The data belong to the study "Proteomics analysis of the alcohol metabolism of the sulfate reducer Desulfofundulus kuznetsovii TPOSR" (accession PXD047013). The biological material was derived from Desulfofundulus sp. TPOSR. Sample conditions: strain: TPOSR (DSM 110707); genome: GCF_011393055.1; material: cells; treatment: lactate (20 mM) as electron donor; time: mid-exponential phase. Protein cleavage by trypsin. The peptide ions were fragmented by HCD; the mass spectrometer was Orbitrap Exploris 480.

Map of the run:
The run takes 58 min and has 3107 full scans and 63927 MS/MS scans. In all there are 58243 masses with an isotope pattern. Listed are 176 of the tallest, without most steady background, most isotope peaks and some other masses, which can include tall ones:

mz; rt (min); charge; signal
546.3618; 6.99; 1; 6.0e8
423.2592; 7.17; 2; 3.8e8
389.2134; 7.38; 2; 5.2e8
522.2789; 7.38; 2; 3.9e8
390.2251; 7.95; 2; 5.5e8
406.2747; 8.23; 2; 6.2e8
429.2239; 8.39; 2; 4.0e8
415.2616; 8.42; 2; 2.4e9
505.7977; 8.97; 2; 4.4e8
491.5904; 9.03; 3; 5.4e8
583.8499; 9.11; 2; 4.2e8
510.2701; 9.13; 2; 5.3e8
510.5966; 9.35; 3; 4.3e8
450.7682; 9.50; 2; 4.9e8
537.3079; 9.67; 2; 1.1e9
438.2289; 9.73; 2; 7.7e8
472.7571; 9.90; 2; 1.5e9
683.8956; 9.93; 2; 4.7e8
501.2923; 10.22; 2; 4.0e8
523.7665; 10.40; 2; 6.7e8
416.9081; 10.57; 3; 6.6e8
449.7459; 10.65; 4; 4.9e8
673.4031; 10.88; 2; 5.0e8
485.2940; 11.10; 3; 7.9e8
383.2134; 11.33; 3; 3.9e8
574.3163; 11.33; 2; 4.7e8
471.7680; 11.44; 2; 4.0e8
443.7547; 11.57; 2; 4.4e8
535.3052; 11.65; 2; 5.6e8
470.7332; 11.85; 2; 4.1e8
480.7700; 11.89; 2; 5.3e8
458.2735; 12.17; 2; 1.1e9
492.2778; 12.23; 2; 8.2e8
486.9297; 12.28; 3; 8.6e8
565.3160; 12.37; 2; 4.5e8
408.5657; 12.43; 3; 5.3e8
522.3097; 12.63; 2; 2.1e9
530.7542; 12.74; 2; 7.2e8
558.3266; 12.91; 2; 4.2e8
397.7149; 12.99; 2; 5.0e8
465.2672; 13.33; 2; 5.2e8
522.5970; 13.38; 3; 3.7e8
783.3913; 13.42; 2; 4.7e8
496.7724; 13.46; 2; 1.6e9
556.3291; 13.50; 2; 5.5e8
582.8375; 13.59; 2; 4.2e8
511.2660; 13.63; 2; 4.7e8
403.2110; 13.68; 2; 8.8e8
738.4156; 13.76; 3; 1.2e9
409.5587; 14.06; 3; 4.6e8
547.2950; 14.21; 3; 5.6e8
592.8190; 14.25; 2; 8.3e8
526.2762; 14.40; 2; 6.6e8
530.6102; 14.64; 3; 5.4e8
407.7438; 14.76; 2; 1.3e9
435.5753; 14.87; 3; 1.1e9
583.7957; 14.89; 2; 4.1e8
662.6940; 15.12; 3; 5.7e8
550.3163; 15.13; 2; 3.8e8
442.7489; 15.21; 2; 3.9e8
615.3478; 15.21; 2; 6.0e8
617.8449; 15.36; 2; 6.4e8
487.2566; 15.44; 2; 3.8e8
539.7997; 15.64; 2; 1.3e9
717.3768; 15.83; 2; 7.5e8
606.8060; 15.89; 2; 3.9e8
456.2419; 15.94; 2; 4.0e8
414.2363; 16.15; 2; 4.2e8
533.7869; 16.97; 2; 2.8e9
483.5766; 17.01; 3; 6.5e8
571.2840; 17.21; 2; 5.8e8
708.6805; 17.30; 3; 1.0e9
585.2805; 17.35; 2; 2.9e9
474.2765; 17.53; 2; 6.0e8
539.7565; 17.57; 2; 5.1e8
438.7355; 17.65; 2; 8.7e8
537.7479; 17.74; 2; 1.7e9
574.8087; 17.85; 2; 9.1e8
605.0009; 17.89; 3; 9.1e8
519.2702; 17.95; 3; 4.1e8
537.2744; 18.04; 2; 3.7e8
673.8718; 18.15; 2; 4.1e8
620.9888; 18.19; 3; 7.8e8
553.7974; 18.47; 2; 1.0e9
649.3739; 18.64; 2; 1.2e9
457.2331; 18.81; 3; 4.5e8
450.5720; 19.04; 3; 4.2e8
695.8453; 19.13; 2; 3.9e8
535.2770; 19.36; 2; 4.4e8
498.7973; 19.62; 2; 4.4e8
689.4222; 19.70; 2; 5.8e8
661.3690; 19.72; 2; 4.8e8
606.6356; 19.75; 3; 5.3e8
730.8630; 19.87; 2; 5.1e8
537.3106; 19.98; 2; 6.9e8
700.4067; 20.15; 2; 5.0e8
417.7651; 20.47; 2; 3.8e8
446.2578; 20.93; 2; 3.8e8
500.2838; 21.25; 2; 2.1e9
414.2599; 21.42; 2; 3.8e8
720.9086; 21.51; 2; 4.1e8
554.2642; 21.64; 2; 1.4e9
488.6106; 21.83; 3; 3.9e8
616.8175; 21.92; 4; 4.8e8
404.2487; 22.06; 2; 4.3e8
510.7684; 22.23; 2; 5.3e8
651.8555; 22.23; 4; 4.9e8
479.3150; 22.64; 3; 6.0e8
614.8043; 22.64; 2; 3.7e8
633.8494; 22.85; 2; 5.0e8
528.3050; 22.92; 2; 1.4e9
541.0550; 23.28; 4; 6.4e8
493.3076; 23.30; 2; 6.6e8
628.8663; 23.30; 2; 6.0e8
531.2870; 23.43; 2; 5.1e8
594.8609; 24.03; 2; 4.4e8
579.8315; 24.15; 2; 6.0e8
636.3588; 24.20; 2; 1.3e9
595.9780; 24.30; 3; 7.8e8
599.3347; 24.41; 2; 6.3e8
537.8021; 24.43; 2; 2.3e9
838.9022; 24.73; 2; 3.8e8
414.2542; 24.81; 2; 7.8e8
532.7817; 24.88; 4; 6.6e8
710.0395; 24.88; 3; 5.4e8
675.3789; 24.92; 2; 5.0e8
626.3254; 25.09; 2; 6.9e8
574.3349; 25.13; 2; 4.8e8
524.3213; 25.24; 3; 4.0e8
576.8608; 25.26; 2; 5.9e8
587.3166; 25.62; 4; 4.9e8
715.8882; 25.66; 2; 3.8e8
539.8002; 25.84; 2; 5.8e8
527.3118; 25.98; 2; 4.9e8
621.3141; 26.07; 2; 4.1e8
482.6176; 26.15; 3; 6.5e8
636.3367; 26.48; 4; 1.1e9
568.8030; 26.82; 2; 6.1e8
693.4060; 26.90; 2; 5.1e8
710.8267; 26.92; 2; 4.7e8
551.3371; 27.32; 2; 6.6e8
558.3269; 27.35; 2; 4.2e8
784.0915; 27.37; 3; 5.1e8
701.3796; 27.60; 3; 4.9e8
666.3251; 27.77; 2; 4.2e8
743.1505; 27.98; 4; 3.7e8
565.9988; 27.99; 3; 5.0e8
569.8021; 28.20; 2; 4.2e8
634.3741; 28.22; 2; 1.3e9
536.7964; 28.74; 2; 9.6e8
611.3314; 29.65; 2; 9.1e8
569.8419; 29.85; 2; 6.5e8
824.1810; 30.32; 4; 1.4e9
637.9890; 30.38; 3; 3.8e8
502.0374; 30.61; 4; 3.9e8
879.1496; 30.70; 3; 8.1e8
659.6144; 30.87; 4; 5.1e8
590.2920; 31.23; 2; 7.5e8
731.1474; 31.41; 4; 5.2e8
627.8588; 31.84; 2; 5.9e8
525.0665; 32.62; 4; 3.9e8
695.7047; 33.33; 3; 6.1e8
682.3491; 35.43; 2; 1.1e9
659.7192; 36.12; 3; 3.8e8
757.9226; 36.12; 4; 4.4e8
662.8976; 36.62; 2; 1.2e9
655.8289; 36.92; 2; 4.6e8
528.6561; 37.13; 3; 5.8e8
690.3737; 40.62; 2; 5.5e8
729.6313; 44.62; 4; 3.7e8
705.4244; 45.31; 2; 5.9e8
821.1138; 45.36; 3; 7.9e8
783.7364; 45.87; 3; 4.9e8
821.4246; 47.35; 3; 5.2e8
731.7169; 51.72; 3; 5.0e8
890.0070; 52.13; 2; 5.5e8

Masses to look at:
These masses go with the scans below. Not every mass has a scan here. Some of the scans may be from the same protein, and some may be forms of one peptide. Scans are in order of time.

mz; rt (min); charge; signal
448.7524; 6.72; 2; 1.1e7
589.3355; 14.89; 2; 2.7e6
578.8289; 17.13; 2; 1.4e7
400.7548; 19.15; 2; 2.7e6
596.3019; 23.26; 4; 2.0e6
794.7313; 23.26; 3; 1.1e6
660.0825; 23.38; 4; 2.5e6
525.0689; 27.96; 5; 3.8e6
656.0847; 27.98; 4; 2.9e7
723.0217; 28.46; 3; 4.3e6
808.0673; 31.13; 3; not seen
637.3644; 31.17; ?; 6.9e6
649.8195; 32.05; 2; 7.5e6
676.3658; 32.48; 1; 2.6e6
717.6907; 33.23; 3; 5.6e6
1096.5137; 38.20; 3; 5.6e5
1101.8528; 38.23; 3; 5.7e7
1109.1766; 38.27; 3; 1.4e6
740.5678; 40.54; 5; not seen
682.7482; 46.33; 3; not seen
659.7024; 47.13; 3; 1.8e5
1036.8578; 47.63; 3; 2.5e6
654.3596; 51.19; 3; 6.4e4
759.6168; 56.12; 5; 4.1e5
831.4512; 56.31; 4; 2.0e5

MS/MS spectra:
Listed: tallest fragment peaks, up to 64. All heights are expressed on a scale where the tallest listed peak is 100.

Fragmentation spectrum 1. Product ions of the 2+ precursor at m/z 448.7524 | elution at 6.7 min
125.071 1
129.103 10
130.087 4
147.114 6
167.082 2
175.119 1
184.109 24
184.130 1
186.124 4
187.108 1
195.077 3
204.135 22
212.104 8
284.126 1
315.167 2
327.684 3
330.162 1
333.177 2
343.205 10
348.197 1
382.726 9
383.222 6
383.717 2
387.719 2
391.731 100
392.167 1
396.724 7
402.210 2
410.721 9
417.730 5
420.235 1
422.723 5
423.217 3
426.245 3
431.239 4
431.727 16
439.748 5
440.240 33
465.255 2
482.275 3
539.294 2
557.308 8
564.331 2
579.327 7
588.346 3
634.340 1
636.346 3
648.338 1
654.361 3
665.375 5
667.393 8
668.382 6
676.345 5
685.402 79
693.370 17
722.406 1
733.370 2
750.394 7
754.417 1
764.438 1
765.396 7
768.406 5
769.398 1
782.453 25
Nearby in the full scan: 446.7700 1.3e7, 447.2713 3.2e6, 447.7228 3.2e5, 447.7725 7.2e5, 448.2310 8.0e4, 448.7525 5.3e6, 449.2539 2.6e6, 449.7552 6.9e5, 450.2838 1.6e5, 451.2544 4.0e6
Proposed peptides:
* NPPRVEGK - 0.99
Identified fragments:
y(7)++: 391.731
y(6)+: 685.402
parent-NH3++: 440.240
y(7)+: 782.453
a(2)+: 184.109
y(2)+: 204.135
b(6)+: 693.370
y(1)-H2O+: 129.103
y(6)++: 343.205
y(7)-H2O++: 382.726
y(6)-H2O+: 667.393
b(2)+: 212.104
b(7)+: 750.394
internal-PPRVE: 579.327
y(7)-NH3++: 383.222
y(1)+: 147.114
y(6)-NH3+: 668.382
b(6)-NH3+: 676.345
parent-H2O++: 439.748
a(6)+: 665.375
y(1)-NH3+: 130.087
y(2)-H2O+: 186.124
internal-PRVE: 482.275
b(2)-NH3+: 195.077
internal-PPRVEG: 636.346
y(5)+: 588.346
b(7)-NH3+: 733.370
y(3)+: 333.177
internal-PRVEG: 539.294
b(4)+: 465.255
y(3)-H2O+: 315.167
b(5)+: 564.331
y(2)-NH3+: 187.108
y(7)-H2O+: 764.438

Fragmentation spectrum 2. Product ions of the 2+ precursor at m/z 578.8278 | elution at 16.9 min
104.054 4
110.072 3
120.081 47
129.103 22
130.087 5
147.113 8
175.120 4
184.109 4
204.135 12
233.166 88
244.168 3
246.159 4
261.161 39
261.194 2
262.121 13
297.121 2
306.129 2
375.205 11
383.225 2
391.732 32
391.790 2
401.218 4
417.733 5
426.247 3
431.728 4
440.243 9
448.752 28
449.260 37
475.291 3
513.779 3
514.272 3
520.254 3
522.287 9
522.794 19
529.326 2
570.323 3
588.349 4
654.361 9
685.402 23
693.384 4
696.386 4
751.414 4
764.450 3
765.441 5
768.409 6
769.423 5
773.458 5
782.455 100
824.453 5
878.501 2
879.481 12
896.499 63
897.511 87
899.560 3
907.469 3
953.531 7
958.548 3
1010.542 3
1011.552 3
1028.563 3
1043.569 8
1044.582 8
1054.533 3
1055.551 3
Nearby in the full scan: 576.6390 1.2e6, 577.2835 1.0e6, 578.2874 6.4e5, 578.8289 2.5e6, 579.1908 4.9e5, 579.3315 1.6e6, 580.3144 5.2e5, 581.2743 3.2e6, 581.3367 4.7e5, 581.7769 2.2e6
Against scan 1, this peptide measures about 260.15 Da heavier. The peaks in common include scan 1's y(1)+, y(2)+, y(5)+, y(6)+, y(7)+ and y(7)++. Shifted by that mass: scan 1's b(6)+ to 953.531 (b(8)+ here), b(7)+ to 1010.542 (b(9)+ here).
Proposed peptides:
* LFNPPRVEGK - 0.99
Identified fragments:
y(7)+: 782.455
a(2)+: 233.166
y(8)+: 896.499
F immonium: 120.081
b(2)+: 261.161
y(7)++: 391.732
y(8)++: 448.752
y(6)+: 685.402
y(1)-H2O+: 129.103
internal-FN: 262.121
y(2)+: 204.135
b(3)+: 375.205
y(8)-NH3++: 440.243
y(9)++: 522.287
y(9)+ iso1: 1044.582
y(1)+: 147.113
y(9)+: 1043.569
b(8)+: 953.531
y(1)-NH3+: 130.087
y(5)+: 588.349
y(7)-H2O+: 764.450
y(9)-NH3++: 513.779
b(9)+ iso1: 1011.552
b(9)+: 1010.542

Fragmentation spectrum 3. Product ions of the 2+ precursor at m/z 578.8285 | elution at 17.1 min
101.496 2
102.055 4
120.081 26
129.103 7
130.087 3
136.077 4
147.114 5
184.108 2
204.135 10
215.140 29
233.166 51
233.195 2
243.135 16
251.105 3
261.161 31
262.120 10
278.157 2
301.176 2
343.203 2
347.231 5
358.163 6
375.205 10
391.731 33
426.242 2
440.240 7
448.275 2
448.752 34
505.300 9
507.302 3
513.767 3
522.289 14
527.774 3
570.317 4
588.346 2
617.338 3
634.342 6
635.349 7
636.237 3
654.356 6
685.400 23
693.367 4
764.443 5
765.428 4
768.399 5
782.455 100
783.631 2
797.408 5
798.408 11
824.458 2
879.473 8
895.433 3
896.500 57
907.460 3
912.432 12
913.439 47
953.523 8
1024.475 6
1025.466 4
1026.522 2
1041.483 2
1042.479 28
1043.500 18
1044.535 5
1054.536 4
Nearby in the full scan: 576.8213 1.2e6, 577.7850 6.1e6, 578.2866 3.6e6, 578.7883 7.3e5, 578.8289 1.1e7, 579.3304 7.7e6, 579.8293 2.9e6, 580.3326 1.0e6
The same precursor as scan 2 and at about the same time. The peaks in common include that scan's y(2)+, y(5)+, y(6)+, y(7)+, y(7)++, y(8)+, y(8)++ and y(9)++.
Proposed peptides:
* LFNPPRVEGK - 0.99
Identified fragments:
y(7)+: 782.455
y(8)+: 896.500
a(2)+: 233.166
y(8)++: 448.752
y(7)++: 391.731
b(2)+: 261.161
F immonium: 120.081
y(6)+: 685.400
y(9)++: 522.289
y(2)+: 204.135
internal-FN: 262.120
b(3)+: 375.205
y(8)-NH3+: 879.473
b(8)+: 953.523
y(8)-NH3++: 440.240
y(1)-H2O+: 129.103
y(1)+: 147.114
y(7)-H2O+: 764.443
E immonium: 102.055
parent-NH3++: 570.317
y(7)-NH3+: 765.428
y(1)-NH3+: 130.087
y(5)+: 588.346
y(6)++: 343.203

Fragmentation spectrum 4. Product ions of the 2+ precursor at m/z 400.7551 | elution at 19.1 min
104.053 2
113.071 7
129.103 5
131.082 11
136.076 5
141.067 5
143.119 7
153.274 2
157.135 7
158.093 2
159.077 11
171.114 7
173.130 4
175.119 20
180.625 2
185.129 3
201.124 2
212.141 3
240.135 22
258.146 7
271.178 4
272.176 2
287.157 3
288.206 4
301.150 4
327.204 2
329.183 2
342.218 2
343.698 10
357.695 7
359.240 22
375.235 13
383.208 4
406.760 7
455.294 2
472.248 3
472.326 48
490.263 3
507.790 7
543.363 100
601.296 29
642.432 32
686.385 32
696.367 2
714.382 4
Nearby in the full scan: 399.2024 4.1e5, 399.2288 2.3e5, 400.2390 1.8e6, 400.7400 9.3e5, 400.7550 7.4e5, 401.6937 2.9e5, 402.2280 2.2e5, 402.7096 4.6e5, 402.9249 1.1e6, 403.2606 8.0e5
Proposed peptides:
* GTVALAIR - 0.99
Identified fragments:
y(5)+: 543.363
y(4)+: 472.326
y(6)+: 642.432
b(3)-H2O+: 240.135
y(3)+: 359.240
y(1)+: 175.119
b(2)+: 159.077
a(2)+: 131.082
internal-VA: 171.114
internal-AL-CO: 157.135
internal-VA-CO: 143.119
b(3)+: 258.146
b(2)-H2O+: 141.067
y(2)-NH3+: 271.178
internal-TV-CO: 173.130
y(2)+: 288.206
internal-AL: 185.129
y(1)-NH3+: 158.093
y(3)-NH3+: 342.218
b(4)+: 329.183
internal-TV: 201.124
y(4)-NH3+: 455.294

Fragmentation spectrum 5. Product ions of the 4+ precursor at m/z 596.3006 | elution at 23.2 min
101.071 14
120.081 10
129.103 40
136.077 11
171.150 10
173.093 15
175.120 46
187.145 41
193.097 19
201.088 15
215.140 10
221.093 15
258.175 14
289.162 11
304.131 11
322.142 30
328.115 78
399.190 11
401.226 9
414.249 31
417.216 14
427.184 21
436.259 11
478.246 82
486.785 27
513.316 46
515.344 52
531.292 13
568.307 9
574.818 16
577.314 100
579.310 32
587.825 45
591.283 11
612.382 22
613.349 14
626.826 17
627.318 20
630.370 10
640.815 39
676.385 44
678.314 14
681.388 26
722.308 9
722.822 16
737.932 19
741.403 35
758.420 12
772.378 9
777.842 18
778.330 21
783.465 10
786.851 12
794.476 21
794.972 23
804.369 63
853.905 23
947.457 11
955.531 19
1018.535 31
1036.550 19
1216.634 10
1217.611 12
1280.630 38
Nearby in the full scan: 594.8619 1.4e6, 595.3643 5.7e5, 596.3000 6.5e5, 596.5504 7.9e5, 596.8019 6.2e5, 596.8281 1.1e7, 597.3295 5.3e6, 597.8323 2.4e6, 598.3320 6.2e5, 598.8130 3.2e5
Proposed peptides:
* AKEYM(+15.99)DKGELVPDDVVVGM(+15.99)VR - 0.90
Identified fragments:
y(5)+: 577.314
y(4)+: 478.246
internal-PDD: 328.115
b(14)++: 804.369
y(5)-CH4SO+: 513.316
y(1)+: 175.120
y(6)+: 676.385
b(11)++: 640.815
b(11)+: 1280.630
y(4)-CH4SO+: 414.249
b(15)++: 853.905
y(6)-CH4SO+: 612.382
internal-VPDD: 427.184
y(7)-NH3+: 758.420
y(5)++: 289.162
b(10)++: 591.283
Y immonium: 136.077
b(11)-CH4SO+: 1216.634

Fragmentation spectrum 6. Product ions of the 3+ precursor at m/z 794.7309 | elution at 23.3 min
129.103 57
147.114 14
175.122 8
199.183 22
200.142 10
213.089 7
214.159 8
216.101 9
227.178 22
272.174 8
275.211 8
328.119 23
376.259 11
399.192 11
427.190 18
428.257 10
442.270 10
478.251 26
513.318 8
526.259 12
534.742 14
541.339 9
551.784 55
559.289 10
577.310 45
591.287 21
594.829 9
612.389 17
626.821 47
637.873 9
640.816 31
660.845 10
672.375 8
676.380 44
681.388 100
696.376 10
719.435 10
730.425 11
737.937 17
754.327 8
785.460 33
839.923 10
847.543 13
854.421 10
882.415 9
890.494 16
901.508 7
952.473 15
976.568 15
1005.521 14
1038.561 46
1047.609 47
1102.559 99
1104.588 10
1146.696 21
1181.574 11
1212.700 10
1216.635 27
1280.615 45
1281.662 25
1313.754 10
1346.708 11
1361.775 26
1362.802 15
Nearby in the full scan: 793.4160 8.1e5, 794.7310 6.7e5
Same neutral mass as scan 5, at another charge and at about the same time. Recurring here: scan 5's b(10)++, b(11)+, b(11)++, y(1)+, y(4)+, y(5)+ and y(6)+.
Proposed peptides:
* AKEYM(+15.99)DKGELVPDDVVVGM(+15.99)VR - 0.99
Identified fragments:
y(10)+: 1102.559
y(10)++: 551.784
y(5)+: 577.310
b(11)+: 1280.615
y(6)+: 676.380
b(11)++: 640.816
b(11)-CH4SO+: 1216.635
y(4)+: 478.251
internal-PDD: 328.119
b(10)++: 591.287
internal-VPDD: 427.190
y(6)-CH4SO+: 612.389
y(8)+: 890.494
y(9)+: 1005.521
b(9)++: 534.742
internal-PDDVV: 526.259
b(10)+: 1181.574
b(2)+: 200.142
internal-KGEL: 428.257
a(7)+: 854.421
b(7)+: 882.415
b(6)+: 754.327
y(1)+: 175.122
y(5)-CH4SO+: 513.318

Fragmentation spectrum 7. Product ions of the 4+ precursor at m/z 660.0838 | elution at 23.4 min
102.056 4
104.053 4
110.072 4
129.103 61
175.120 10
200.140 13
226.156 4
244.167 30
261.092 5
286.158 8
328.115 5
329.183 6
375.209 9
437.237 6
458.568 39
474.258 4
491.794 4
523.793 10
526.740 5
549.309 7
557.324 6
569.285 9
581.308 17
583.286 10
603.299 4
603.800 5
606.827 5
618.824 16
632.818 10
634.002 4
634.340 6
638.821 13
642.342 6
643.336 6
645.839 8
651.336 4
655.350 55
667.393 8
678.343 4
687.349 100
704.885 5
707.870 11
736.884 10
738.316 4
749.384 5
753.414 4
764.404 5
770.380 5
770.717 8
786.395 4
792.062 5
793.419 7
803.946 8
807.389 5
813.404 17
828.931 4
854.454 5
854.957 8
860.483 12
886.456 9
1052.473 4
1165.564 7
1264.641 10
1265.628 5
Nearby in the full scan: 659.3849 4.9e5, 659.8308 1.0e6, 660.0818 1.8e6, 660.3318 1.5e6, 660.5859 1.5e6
Proposed peptides:
* AKEYMDKGELVPDDVVVGM(+15.99)VRDR - 0.99
Identified fragments:
y(12)++: 687.349
y(12)-CH4SO++: 655.350
y(12)+++: 458.568
y(10)++: 581.308
y(21)+++: 813.404
b(2)+: 200.140
y(11)++: 638.821
y(1)+: 175.120
y(13)++: 736.884
y(9)++: 523.793
b(11)++: 632.818
b(10)++: 583.286
b(11)+: 1264.641
y(16)++: 886.456
y(16)-CH4SO++ iso1: 854.957
y(20)+++ iso1: 770.717
y(10)-CH4SO++: 549.309
b(10)+: 1165.564
y(14)++: 793.419
b(3)+: 329.183
y(17)+++ iso1: 634.340
y(11)-CH4SO++: 606.827
y(16)-CH4SO++: 854.454
b(9)++: 526.740
y(13)-CH4SO++: 704.885
y(20)+++: 770.380
y(6)+: 749.384
internal-PDD: 328.115
y(8)++: 474.258
y(9)-CH4SO++: 491.794
y(17)+++: 634.002
y(12)-H2O++: 678.343
M immonium: 104.053
b(6)+: 738.316
E immonium: 102.056
b(9)+: 1052.473

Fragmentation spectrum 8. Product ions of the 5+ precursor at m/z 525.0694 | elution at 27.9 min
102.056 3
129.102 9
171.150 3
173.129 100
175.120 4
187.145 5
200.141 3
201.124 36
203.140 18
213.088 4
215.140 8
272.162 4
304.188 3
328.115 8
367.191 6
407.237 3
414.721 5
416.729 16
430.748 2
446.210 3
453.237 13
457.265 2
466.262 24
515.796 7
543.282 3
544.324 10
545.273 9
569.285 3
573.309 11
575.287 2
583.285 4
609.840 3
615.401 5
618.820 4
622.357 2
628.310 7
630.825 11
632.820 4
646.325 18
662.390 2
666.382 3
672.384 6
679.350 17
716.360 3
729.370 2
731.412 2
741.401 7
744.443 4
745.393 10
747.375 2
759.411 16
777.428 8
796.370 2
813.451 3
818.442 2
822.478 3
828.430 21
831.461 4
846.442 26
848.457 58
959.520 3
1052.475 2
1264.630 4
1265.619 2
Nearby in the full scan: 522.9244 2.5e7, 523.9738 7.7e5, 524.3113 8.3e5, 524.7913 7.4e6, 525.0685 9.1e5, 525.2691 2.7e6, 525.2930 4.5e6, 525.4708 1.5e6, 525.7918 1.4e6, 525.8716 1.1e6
Compared with scan 7, this peptide measures about 16.00 Da lighter. Recurring here: that scan's b(2)+, b(9)+, b(10)++, b(11)+, b(11)++ and y(1)+. Moved by the same mass, divided by the ion's charge: scan 7's y(8)++ to 466.262, y(9)++ to 515.796, y(10)++ to 573.309, y(11)++ to 630.825, y(12)++ to 679.350.
Proposed peptides:
* AKEYMDKGELVPDDVVVGMVRDR - 0.99
Identified fragments:
y(8)++: 466.262
y(12)++: 679.350
y(7)++: 416.729
y(12)+++: 453.237
y(11)++: 630.825
y(10)++: 573.309
internal-PDD: 328.115
y(9)++: 515.796
y(6)++: 367.191
b(11)++: 632.820
b(10)++: 583.285
b(11)+: 1264.630
y(1)+: 175.120
b(2)+: 200.141
y(6)-NH3+: 716.360
E immonium: 102.056
b(9)+: 1052.475
b(14)++: 796.370

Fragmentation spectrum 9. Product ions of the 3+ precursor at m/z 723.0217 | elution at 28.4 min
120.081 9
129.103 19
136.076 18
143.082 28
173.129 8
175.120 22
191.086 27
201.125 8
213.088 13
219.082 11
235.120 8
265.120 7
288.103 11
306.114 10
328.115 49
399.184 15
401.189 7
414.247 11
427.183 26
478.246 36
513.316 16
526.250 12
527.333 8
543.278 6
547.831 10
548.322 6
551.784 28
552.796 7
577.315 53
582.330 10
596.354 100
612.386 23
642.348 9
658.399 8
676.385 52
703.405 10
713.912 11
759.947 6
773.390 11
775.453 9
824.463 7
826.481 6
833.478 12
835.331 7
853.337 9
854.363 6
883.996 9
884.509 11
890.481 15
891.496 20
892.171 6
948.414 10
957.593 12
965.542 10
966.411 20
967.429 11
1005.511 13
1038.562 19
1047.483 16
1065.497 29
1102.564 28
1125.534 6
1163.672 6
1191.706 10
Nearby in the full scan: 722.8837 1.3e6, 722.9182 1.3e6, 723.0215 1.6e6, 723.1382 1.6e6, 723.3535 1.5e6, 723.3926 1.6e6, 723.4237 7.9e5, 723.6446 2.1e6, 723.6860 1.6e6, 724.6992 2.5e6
Relative to scan 6, the neutral mass is about 215.13 Da lighter. Shared peaks include that scan's y(1)+, y(4)+, y(5)+, y(6)+, y(8)+, y(9)+, y(10)+ and y(10)++. Shifted by that mass: that scan's b(11)+ to 1065.497 (b(9)+ here).
Proposed peptides:
* EYMDKGELVPDDVVVGM(+15.99)VR - 0.99
Identified fragments:
y(5)+: 577.315
y(6)+: 676.385
internal-PDD: 328.115
y(4)+: 478.246
b(9)+: 1065.497
y(10)++: 551.784
y(10)+: 1102.564
internal-VPDD: 427.183
y(6)-CH4SO+: 612.386
y(1)+: 175.120
y(10)-CH4SO+: 1038.562
Y immonium: 136.076
y(5)-CH4SO+: 513.316
b(9)-H2O+: 1047.483
y(8)+: 890.481
y(9)+: 1005.511
internal-PDDVV: 526.250
y(4)-CH4SO+: 414.247
b(8)-H2O+: 948.414
y(7)+: 775.453
b(7)+: 853.337
a(2)+: 265.120
b(7)-H2O+: 835.331
y(8)-CH4SO+: 826.481

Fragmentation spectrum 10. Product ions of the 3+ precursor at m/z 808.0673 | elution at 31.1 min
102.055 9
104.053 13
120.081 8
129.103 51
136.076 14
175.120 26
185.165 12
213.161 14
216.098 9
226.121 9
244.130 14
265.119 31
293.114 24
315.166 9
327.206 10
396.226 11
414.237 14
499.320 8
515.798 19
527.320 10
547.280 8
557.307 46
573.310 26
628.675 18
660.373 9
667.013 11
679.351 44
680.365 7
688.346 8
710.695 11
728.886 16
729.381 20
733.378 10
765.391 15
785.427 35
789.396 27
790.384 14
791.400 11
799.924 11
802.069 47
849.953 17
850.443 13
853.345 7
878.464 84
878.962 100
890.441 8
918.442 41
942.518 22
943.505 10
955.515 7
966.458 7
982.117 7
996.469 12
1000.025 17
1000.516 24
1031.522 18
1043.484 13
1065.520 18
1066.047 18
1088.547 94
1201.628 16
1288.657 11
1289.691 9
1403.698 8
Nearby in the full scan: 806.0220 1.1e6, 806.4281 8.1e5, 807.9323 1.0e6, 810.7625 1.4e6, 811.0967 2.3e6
Relative to scan 8, this peptide measures about 199.13 Da lighter. Recurring here: scan 8's y(1)+, y(9)++, y(10)++ and y(12)++. Shifted by that mass: scan 8's b(9)+ to 853.345 (b(7)+ here).
Proposed peptides:
* EYMDKGELVPDDVVVGMVRDR - 0.99
Identified fragments:
y(16)++ iso1: 878.962
y(16)++: 878.464
parent-H2O+++: 802.069
y(12)++: 679.351
y(14)++: 785.427
a(2)+: 265.119
y(1)+: 175.120
y(10)++: 573.310
b(2)+: 293.114
y(17)++: 942.518
y(13)++ iso1: 729.381
y(9)++: 515.798
y(18)++: 1000.025
y(15)++: 849.953
y(13)++: 728.886
Y immonium: 136.076
M immonium: 104.053
y(18)+++: 667.013
y(19)+++: 710.695
y(6)+: 733.378
internal-KGE: 315.166
a(1)+: 102.055
b(7)+: 853.345

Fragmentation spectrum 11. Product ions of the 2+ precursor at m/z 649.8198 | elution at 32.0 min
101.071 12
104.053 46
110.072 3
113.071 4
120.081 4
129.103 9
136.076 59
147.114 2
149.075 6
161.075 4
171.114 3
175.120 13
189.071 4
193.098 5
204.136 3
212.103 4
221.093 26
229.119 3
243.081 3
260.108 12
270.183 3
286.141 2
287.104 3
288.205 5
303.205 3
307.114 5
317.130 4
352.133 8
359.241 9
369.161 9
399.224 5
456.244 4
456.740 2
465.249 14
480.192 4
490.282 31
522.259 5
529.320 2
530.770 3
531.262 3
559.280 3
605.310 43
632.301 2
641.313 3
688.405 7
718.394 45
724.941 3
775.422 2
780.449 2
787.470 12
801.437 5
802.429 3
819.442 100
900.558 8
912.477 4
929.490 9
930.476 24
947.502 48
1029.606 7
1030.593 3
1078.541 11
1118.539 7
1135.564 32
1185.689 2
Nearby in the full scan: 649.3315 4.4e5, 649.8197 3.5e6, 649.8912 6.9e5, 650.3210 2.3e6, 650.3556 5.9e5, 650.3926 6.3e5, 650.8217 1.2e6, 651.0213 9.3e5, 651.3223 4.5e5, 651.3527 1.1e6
Proposed peptides:
* YGMQTLDMALR - 0.99
Identified fragments:
y(7)+: 819.442
Y immonium: 136.076
y(8)+: 947.502
M immonium: 104.053
y(6)+: 718.394
y(5)+: 605.310
y(10)+: 1135.564
y(4)+: 490.282
b(2)+: 221.093
y(8)-NH3+: 930.476
y(8)-H2O++: 465.249
y(1)+: 175.120
Q immonium: 101.071
internal-MQ: 260.108
y(9)+: 1078.541
y(8)-H2O+: 929.490
y(3)+: 359.241
b(3)+: 352.133
y(10)-NH3+: 1118.539
y(2)+: 288.205
a(2)+: 193.098
y(7)-H2O+: 801.437
internal-GM-CO: 161.075
internal-GM: 189.071
b(4)+: 480.192
internal-GMQ: 317.130
y(9)-NH3++: 531.262
internal-LD: 229.119
y(10)-H2O++: 559.280
y(9)-H2O++: 530.770
Likely interfering peptide: LGVEIVTNAVVGK (2+, m/z 649.89): y(1)+ 147.114, b(2)+ 171.114, y(2)+ 204.136, b(3)+ 270.183, y(3)+ 303.205, b(4)+ 399.224, y(7)+ 688.405, y(8)+ 787.470, y(9)+ 900.558, y(12)+ 1185.689

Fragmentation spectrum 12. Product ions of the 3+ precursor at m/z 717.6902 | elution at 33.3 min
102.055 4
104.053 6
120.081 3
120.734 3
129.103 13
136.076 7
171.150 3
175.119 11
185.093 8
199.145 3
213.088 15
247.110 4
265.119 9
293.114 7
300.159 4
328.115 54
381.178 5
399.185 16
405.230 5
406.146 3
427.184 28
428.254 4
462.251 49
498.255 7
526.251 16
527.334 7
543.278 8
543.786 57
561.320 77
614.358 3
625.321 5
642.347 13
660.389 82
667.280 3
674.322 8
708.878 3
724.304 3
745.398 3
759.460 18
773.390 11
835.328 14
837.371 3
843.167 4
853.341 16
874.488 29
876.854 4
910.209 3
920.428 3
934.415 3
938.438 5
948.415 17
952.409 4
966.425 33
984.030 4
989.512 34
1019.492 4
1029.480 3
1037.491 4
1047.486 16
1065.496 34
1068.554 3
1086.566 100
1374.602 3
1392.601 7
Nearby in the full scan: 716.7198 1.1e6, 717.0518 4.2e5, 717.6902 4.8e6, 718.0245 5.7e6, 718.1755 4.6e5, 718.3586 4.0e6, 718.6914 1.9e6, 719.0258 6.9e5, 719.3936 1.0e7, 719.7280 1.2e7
Compared with scan 9, this peptide measures about 15.99 Da lighter. Shared peaks include that scan's b(7)+, b(9)+ and y(1)+. Shifted by that mass: scan 9's y(4)+ to 462.251, y(5)+ to 561.320, y(6)+ to 660.389, y(7)+ to 759.460, y(8)+ to 874.488.
Proposed peptides:
* EYMDKGELVPDDVVVGMVR - 0.99
Identified fragments:
y(10)+: 1086.566
y(6)+: 660.389
y(5)+: 561.320
y(10)++: 543.786
internal-PDD: 328.115
y(4)+: 462.251
b(9)+: 1065.496
y(9)+: 989.512
b(8)+: 966.425
y(8)+: 874.488
internal-VPDD: 427.184
y(7)+: 759.460
b(8)-H2O+: 948.415
internal-PDDVV: 526.251
b(7)+: 853.341
b(9)-H2O+: 1047.486
internal-PD: 213.088
b(7)-H2O+: 835.328
y(1)+: 175.119
a(2)+: 265.119
internal-PD-CO: 185.093
Y immonium: 136.076
b(12)+: 1392.601
b(2)+: 293.114
M immonium: 104.053
internal-PDDVVV: 625.321
a(8)+: 938.438
y(3)+: 405.230
internal-GEL: 300.159
a(1)+: 102.055
internal-KGEL: 428.254
internal-VV-CO: 171.150
b(5)+: 667.280
b(12)-H2O+: 1374.602
y(10)-H2O+: 1068.554
b(3)-H2O+: 406.146
b(6)+: 724.304
internal-VV: 199.145

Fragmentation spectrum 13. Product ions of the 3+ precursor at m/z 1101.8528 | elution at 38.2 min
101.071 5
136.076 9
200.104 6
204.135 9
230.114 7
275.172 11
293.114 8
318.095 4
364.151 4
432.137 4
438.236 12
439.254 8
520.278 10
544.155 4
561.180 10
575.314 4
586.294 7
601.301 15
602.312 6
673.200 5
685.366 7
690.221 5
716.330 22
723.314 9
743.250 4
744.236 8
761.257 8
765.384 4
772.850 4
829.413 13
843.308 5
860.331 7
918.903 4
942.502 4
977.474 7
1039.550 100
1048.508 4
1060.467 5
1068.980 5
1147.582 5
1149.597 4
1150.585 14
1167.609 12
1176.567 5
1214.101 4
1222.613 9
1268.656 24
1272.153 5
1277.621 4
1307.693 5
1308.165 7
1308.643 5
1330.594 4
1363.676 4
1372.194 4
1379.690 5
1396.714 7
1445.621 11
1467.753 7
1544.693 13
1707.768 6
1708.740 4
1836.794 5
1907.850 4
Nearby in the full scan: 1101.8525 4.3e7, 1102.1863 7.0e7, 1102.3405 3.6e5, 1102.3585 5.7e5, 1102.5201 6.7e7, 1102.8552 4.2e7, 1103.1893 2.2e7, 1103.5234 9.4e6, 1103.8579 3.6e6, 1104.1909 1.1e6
Proposed peptides: none found

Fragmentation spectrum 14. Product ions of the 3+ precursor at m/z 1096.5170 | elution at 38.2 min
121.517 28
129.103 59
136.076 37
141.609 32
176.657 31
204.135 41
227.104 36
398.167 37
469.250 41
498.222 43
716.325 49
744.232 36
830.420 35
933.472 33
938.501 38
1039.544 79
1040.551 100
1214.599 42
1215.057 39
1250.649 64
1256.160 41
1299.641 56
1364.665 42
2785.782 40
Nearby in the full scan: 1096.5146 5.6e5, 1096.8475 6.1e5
Proposed peptides:
* SDDNEEAVANRLDVYEAQTQPLIDYYAGK - 0.60
* other - 0.40
Identified fragments:
y(9)+ iso1: 1040.551
y(9)+: 1039.544
y(11)-H2O+: 1250.649
y(1)-H2O+: 129.103
y(23)++: 1299.641
y(6)+: 716.325
y(21)++: 1214.599
y(2)+: 204.135
internal-YYA: 398.167
Y immonium: 136.076
b(7)-NH3+: 744.232

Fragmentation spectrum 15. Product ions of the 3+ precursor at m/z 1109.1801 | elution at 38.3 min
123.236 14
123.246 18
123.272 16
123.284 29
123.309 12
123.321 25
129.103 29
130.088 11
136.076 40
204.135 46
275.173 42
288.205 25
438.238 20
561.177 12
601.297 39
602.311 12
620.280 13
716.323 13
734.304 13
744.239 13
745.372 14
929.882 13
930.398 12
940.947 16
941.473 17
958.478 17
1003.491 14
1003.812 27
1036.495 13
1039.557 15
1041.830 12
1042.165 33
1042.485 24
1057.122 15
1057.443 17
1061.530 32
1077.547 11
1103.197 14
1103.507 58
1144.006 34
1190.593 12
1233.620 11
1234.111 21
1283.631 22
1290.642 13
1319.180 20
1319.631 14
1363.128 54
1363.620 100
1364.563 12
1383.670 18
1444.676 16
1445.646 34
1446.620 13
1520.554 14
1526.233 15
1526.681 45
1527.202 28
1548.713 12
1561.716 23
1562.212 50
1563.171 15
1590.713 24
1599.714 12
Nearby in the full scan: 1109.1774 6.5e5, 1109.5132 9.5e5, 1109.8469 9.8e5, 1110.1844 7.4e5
Proposed peptides:
* SDDNEEAVANRLDVYEAQTQPLIDYYAGK with a potassium ion in place of a proton (+37.956 Da); the site is not settled - 0.40
* other - 0.60
Identified fragments:
b(24)++ iso1: 1363.620
parent-NH3+++: 1103.507
b(24)++: 1363.128
y(27)++: 1562.212
y(2)+: 204.135
y(3)+: 275.173
Y immonium: 136.076
y(5)+: 601.297
b(20)++: 1144.006
y(1)-H2O+: 129.103
b(27)++: 1561.716
y(4)+: 438.238
y(9)+: 1039.557
y(6)+: 716.323
y(23)-H2O++: 1290.642
b(16)++: 929.882
b(13)++: 734.304
b(5)+: 561.177
y(1)-NH3+: 130.088

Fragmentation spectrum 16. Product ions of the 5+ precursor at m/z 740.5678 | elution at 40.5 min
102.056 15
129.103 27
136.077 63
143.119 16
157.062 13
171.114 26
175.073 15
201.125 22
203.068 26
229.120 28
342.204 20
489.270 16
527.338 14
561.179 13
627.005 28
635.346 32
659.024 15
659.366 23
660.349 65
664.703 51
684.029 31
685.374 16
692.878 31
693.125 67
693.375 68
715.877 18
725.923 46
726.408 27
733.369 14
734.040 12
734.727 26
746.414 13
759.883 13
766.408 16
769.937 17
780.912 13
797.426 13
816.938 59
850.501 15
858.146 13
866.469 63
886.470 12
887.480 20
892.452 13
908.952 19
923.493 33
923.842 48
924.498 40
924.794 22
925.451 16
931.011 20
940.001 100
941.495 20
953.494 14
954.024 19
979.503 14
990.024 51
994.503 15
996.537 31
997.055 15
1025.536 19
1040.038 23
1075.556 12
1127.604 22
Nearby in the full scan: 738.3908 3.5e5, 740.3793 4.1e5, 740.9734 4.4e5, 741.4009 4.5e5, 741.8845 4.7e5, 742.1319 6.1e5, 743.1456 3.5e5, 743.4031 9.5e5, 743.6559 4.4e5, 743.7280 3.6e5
Proposed peptides:
* SDDNEEAVANRLDVYEAQTQPLIDYYAGKGLLK - 0.60
* other - 0.40
Identified fragments:
y(17)++: 940.001
Y immonium: 136.077
y(13)++: 725.923
y(24)+++: 923.493
y(17)+++: 627.005
y(1)-H2O+: 129.103
b(2)+: 203.068
y(10)+: 1127.604
y(17)-H2O++: 931.011
internal-LID: 342.204
a(2)+: 175.073
E immonium: 102.056
b(5)+: 561.179

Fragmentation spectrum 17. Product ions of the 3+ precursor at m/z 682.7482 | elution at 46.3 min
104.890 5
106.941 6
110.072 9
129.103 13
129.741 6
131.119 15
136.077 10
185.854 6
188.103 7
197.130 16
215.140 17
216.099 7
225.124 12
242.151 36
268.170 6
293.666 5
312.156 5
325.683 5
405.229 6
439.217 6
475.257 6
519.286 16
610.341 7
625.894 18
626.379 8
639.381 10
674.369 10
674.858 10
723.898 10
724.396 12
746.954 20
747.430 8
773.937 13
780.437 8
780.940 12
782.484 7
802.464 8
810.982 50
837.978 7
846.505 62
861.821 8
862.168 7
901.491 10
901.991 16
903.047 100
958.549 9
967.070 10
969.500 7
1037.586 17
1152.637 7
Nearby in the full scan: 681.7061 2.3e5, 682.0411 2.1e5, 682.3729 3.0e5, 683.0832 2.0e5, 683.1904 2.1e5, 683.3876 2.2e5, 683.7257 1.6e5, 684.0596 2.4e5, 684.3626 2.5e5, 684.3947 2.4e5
Proposed peptides:
* LQLAGALEGVIAQQLLPRR - 0.90
Identified fragments:
y(17)++: 903.047
y(16)++: 846.505
y(15)++: 810.982
b(2)+: 242.151
y(13)++: 746.954
y(11)++: 625.894
b(2)-NH3+: 225.124
y(18)++: 967.070
y(18)-NH3++: 958.549
y(15)-NH3++: 802.464
y(6)+: 782.484
y(16)-NH3++: 837.978

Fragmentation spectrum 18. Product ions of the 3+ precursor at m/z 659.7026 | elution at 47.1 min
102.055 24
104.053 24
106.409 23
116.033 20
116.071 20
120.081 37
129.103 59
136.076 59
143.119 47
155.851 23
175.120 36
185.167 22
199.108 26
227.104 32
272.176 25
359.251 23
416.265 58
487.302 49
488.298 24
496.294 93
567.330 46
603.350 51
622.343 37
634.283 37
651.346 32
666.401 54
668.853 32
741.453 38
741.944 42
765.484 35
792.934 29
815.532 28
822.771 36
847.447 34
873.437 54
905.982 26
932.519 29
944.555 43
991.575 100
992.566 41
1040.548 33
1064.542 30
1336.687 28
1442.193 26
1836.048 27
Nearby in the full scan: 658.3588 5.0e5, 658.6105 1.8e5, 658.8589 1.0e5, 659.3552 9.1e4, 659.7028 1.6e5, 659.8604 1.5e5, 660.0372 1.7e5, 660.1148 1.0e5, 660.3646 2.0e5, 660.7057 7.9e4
Proposed peptides:
* IPTFDELGLPEVVAHLAR - 0.90
Identified fragments:
y(9)+: 991.575
y(4)+: 496.294
y(6)+: 666.401
b(8)+: 873.437
y(5)+: 567.330
F immonium: 120.081
y(1)+: 175.120
y(7)+: 765.484
y(17)++: 932.519
E immonium: 102.055

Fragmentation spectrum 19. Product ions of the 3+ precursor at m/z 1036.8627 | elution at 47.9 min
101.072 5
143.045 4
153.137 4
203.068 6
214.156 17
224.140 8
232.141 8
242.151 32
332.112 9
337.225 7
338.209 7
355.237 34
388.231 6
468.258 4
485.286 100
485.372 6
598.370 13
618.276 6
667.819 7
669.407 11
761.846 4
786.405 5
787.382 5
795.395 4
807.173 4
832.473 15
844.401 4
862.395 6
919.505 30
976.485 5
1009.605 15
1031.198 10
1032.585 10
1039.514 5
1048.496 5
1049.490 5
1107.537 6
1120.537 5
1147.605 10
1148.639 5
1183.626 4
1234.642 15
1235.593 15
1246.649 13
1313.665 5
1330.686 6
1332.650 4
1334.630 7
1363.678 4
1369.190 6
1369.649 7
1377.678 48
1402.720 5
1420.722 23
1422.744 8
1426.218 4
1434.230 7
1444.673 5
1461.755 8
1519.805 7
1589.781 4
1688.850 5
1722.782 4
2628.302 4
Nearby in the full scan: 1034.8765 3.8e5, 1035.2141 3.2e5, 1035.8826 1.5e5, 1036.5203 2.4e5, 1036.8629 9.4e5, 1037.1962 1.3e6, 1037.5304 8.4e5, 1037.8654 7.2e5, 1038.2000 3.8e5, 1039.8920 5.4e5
Proposed peptides:
* QLIPGDRFQQFMQVGESDLSYAIPGVGR - 0.99
Identified fragments:
y(5)+: 485.286
y(25)++: 1377.678
b(3)+: 355.237
b(2)+: 242.151
y(9)+: 919.505
y(14)+: 1420.722
a(2)+: 214.156
y(8)+: 832.473
y(12)+: 1234.642
y(6)+: 598.370
y(7)+: 669.407
y(11)+: 1147.605
y(10)+: 1032.585
parent-NH3+++: 1031.198
internal-ESD: 332.112
b(2)-H2O+: 224.140
b(12)+: 1461.755
y(2)+: 232.141
y(15)+: 1519.805
y(26)++: 1434.230
b(3)-H2O+: 337.225
b(3)-NH3+: 338.209
internal-SD: 203.068
b(11)+: 1330.686
y(4)+: 388.231
b(13)-H2O++: 786.405
a(1)+: 101.072
b(11)-NH3+: 1313.665
b(14)+: 1688.850
y(14)-H2O+: 1402.720
b(13)++: 795.395
y(13)+: 1363.678
b(13)+: 1589.781
b(10)+: 1183.626
y(5)-NH3+: 468.258

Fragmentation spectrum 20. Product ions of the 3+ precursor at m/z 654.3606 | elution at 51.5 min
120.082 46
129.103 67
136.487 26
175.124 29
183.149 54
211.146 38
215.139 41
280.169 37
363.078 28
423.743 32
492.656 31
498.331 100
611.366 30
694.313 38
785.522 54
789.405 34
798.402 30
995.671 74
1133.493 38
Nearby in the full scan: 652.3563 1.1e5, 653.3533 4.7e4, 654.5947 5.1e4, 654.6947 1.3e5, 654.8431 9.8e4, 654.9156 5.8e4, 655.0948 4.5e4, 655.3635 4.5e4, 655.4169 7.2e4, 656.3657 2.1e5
Proposed peptides: unknown

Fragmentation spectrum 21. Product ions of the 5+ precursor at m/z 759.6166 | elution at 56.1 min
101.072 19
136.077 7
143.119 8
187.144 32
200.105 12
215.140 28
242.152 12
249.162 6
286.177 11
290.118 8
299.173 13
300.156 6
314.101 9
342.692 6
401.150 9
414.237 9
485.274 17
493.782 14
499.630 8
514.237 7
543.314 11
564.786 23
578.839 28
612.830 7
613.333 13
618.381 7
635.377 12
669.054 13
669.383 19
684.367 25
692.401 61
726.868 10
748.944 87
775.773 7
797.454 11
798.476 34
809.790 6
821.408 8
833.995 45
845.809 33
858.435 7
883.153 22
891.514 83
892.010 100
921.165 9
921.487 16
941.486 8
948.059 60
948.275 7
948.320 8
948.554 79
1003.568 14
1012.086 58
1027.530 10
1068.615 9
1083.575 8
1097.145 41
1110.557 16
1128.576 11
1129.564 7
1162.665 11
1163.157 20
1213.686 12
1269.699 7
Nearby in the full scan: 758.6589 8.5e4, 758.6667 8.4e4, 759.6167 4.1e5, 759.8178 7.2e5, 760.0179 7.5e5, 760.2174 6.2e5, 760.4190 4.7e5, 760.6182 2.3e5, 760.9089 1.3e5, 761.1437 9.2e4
Proposed peptides:
* TLAQAQALDDTLQTMGIQLDAVINIAVPRDKLMAR - 0.99
Identified fragments:
y(16)++ iso1: 892.010
y(13)++: 748.944
y(16)++: 891.514
y(17)++ iso1: 948.554
y(12)++: 692.401
y(17)++: 948.059
y(18)++: 1012.086
y(15)++: 833.995
y(20)++: 1097.145
y(14)++: 798.476
a(2)+: 187.144
y(10)++: 578.839
b(2)+: 215.140
b(7)+: 684.367
y(21)++ iso1: 1163.157
Q immonium: 101.072
b(5)+: 485.274
b(11)-H2O+: 1110.557
y(8)++: 493.782
y(18)-NH3++: 1003.568
internal-GIQ: 299.173
b(6)+: 613.333
y(11)++: 635.377
internal-LQ: 242.152
internal-AQ: 200.105
b(8)+: 797.454
y(21)++: 1162.665
b(3)+: 286.177
y(9)++: 543.314
b(4)+: 414.237
y(19)++: 1068.615
y(13)+++: 499.630
internal-TMG: 290.118
y(5)+: 618.381
internal-ALD: 300.156

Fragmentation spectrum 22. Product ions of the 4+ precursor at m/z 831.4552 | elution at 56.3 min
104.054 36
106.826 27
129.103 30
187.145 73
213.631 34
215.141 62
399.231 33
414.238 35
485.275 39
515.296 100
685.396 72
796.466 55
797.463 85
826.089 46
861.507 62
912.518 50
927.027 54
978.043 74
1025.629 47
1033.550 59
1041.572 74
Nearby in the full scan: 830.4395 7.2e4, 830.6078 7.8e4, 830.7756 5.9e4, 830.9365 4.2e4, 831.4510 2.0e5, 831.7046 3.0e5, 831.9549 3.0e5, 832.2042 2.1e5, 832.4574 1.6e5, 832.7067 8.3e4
Compared with scan 21, the neutral mass is about 471.25 Da lighter. Shared peaks include scan 21's b(2)+, b(4)+, b(5)+ and b(8)+. Shifted by that mass, divided by the ion's charge: scan 21's y(20)++ to 861.507 (y(16)++ here), y(21)++ to 927.027 (y(17)++ here).
Proposed peptides:
* TLAQAQALDDTLQTMGIQLDAVINIAVPRDK - 0.90
Identified fragments:
y(4)+: 515.296
b(8)+: 797.463
y(19)++: 1041.572
a(2)+: 187.145
y(6)+: 685.396
y(16)++: 861.507
b(2)+: 215.141
y(17)++: 927.027
y(8)+: 912.518
y(9)+: 1025.629
b(5)+: 485.275
M immonium: 104.054
b(4)+: 414.238
y(1)-H2O+: 129.103

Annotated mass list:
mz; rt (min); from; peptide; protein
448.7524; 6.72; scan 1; NPPRVEGK; adk
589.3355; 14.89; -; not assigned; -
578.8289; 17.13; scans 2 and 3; LFNPPRVEGK; adk
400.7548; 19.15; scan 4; GTVALAIR; PilT/PilU family type 4a pilus ATPase (A0A6N7IQ07)
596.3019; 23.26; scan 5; AKEYM(+15.99)DKGELVPDDVVVGM(+15.99)VR; adk
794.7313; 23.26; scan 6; AKEYM(+15.99)DKGELVPDDVVVGM(+15.99)VR; adk
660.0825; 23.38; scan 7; AKEYMDKGELVPDDVVVGM(+15.99)VRDR; adk
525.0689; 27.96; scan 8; AKEYMDKGELVPDDVVVGMVRDR; adk
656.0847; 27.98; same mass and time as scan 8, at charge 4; AKEYMDKGELVPDDVVVGMVRDR; adk
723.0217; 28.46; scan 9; EYMDKGELVPDDVVVGM(+15.99)VR; adk
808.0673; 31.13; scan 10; EYMDKGELVPDDVVVGMVRDR; adk
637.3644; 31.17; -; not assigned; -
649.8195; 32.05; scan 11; YGMQTLDMALR; PilT/PilU family type 4a pilus ATPase (A0A6N7IQ07)
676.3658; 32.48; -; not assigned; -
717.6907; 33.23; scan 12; EYMDKGELVPDDVVVGMVR; adk
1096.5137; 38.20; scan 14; SDDNEEAVANRLDVYEAQTQPLIDYYAGK (uncertain); adk, if the peptide is right
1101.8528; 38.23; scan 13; not assigned; -
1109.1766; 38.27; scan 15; SDDNEEAVANRLDVYEAQTQPLIDYYAGK + a potassium ion in place of a proton (+37.956 Da) (site open) (only a guess); adk, if the peptide is right
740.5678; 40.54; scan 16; SDDNEEAVANRLDVYEAQTQPLIDYYAGKGLLK (uncertain); adk, if the peptide is right
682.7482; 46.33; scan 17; LQLAGALEGVIAQQLLPRR; PilT/PilU family type 4a pilus ATPase (A0A6N7IQ07)
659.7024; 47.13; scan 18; IPTFDELGLPEVVAHLAR; PilT/PilU family type 4a pilus ATPase (A0A6N7IQ07)
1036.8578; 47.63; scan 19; QLIPGDRFQQFMQVGESDLSYAIPGVGR; PilT/PilU family type 4a pilus ATPase (A0A6N7IQ07)
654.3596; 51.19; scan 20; not assigned; -
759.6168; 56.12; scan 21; TLAQAQALDDTLQTMGIQLDAVINIAVPRDKLMAR; adk
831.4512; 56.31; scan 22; TLAQAQALDDTLQTMGIQLDAVINIAVPRDK; adk

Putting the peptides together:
- Scans 1, 2, 3, 5, 6, 7, 8, 9, 10, 12, 21 and 22: 8 peptides of Adenylate kinase (adk, A0A1M6DJV5, Desulfofundulus thermosubterraneus). These scans cover residues 49-71, 89-123 and 140-149 of its 213 residues. Scans 14, 15 and 16 may belong here too.
- Scans 4, 11, 17, 18 and 19: 5 peptides of PilT/PilU family type 4a pilus ATPase (GFC01_07595, A0A6N7IQ07, Desulfofundulus thermobenzoicus). These scans cover residues 65-92, 102-109, 115-132, 266-284 and 324-334 of its 361 residues.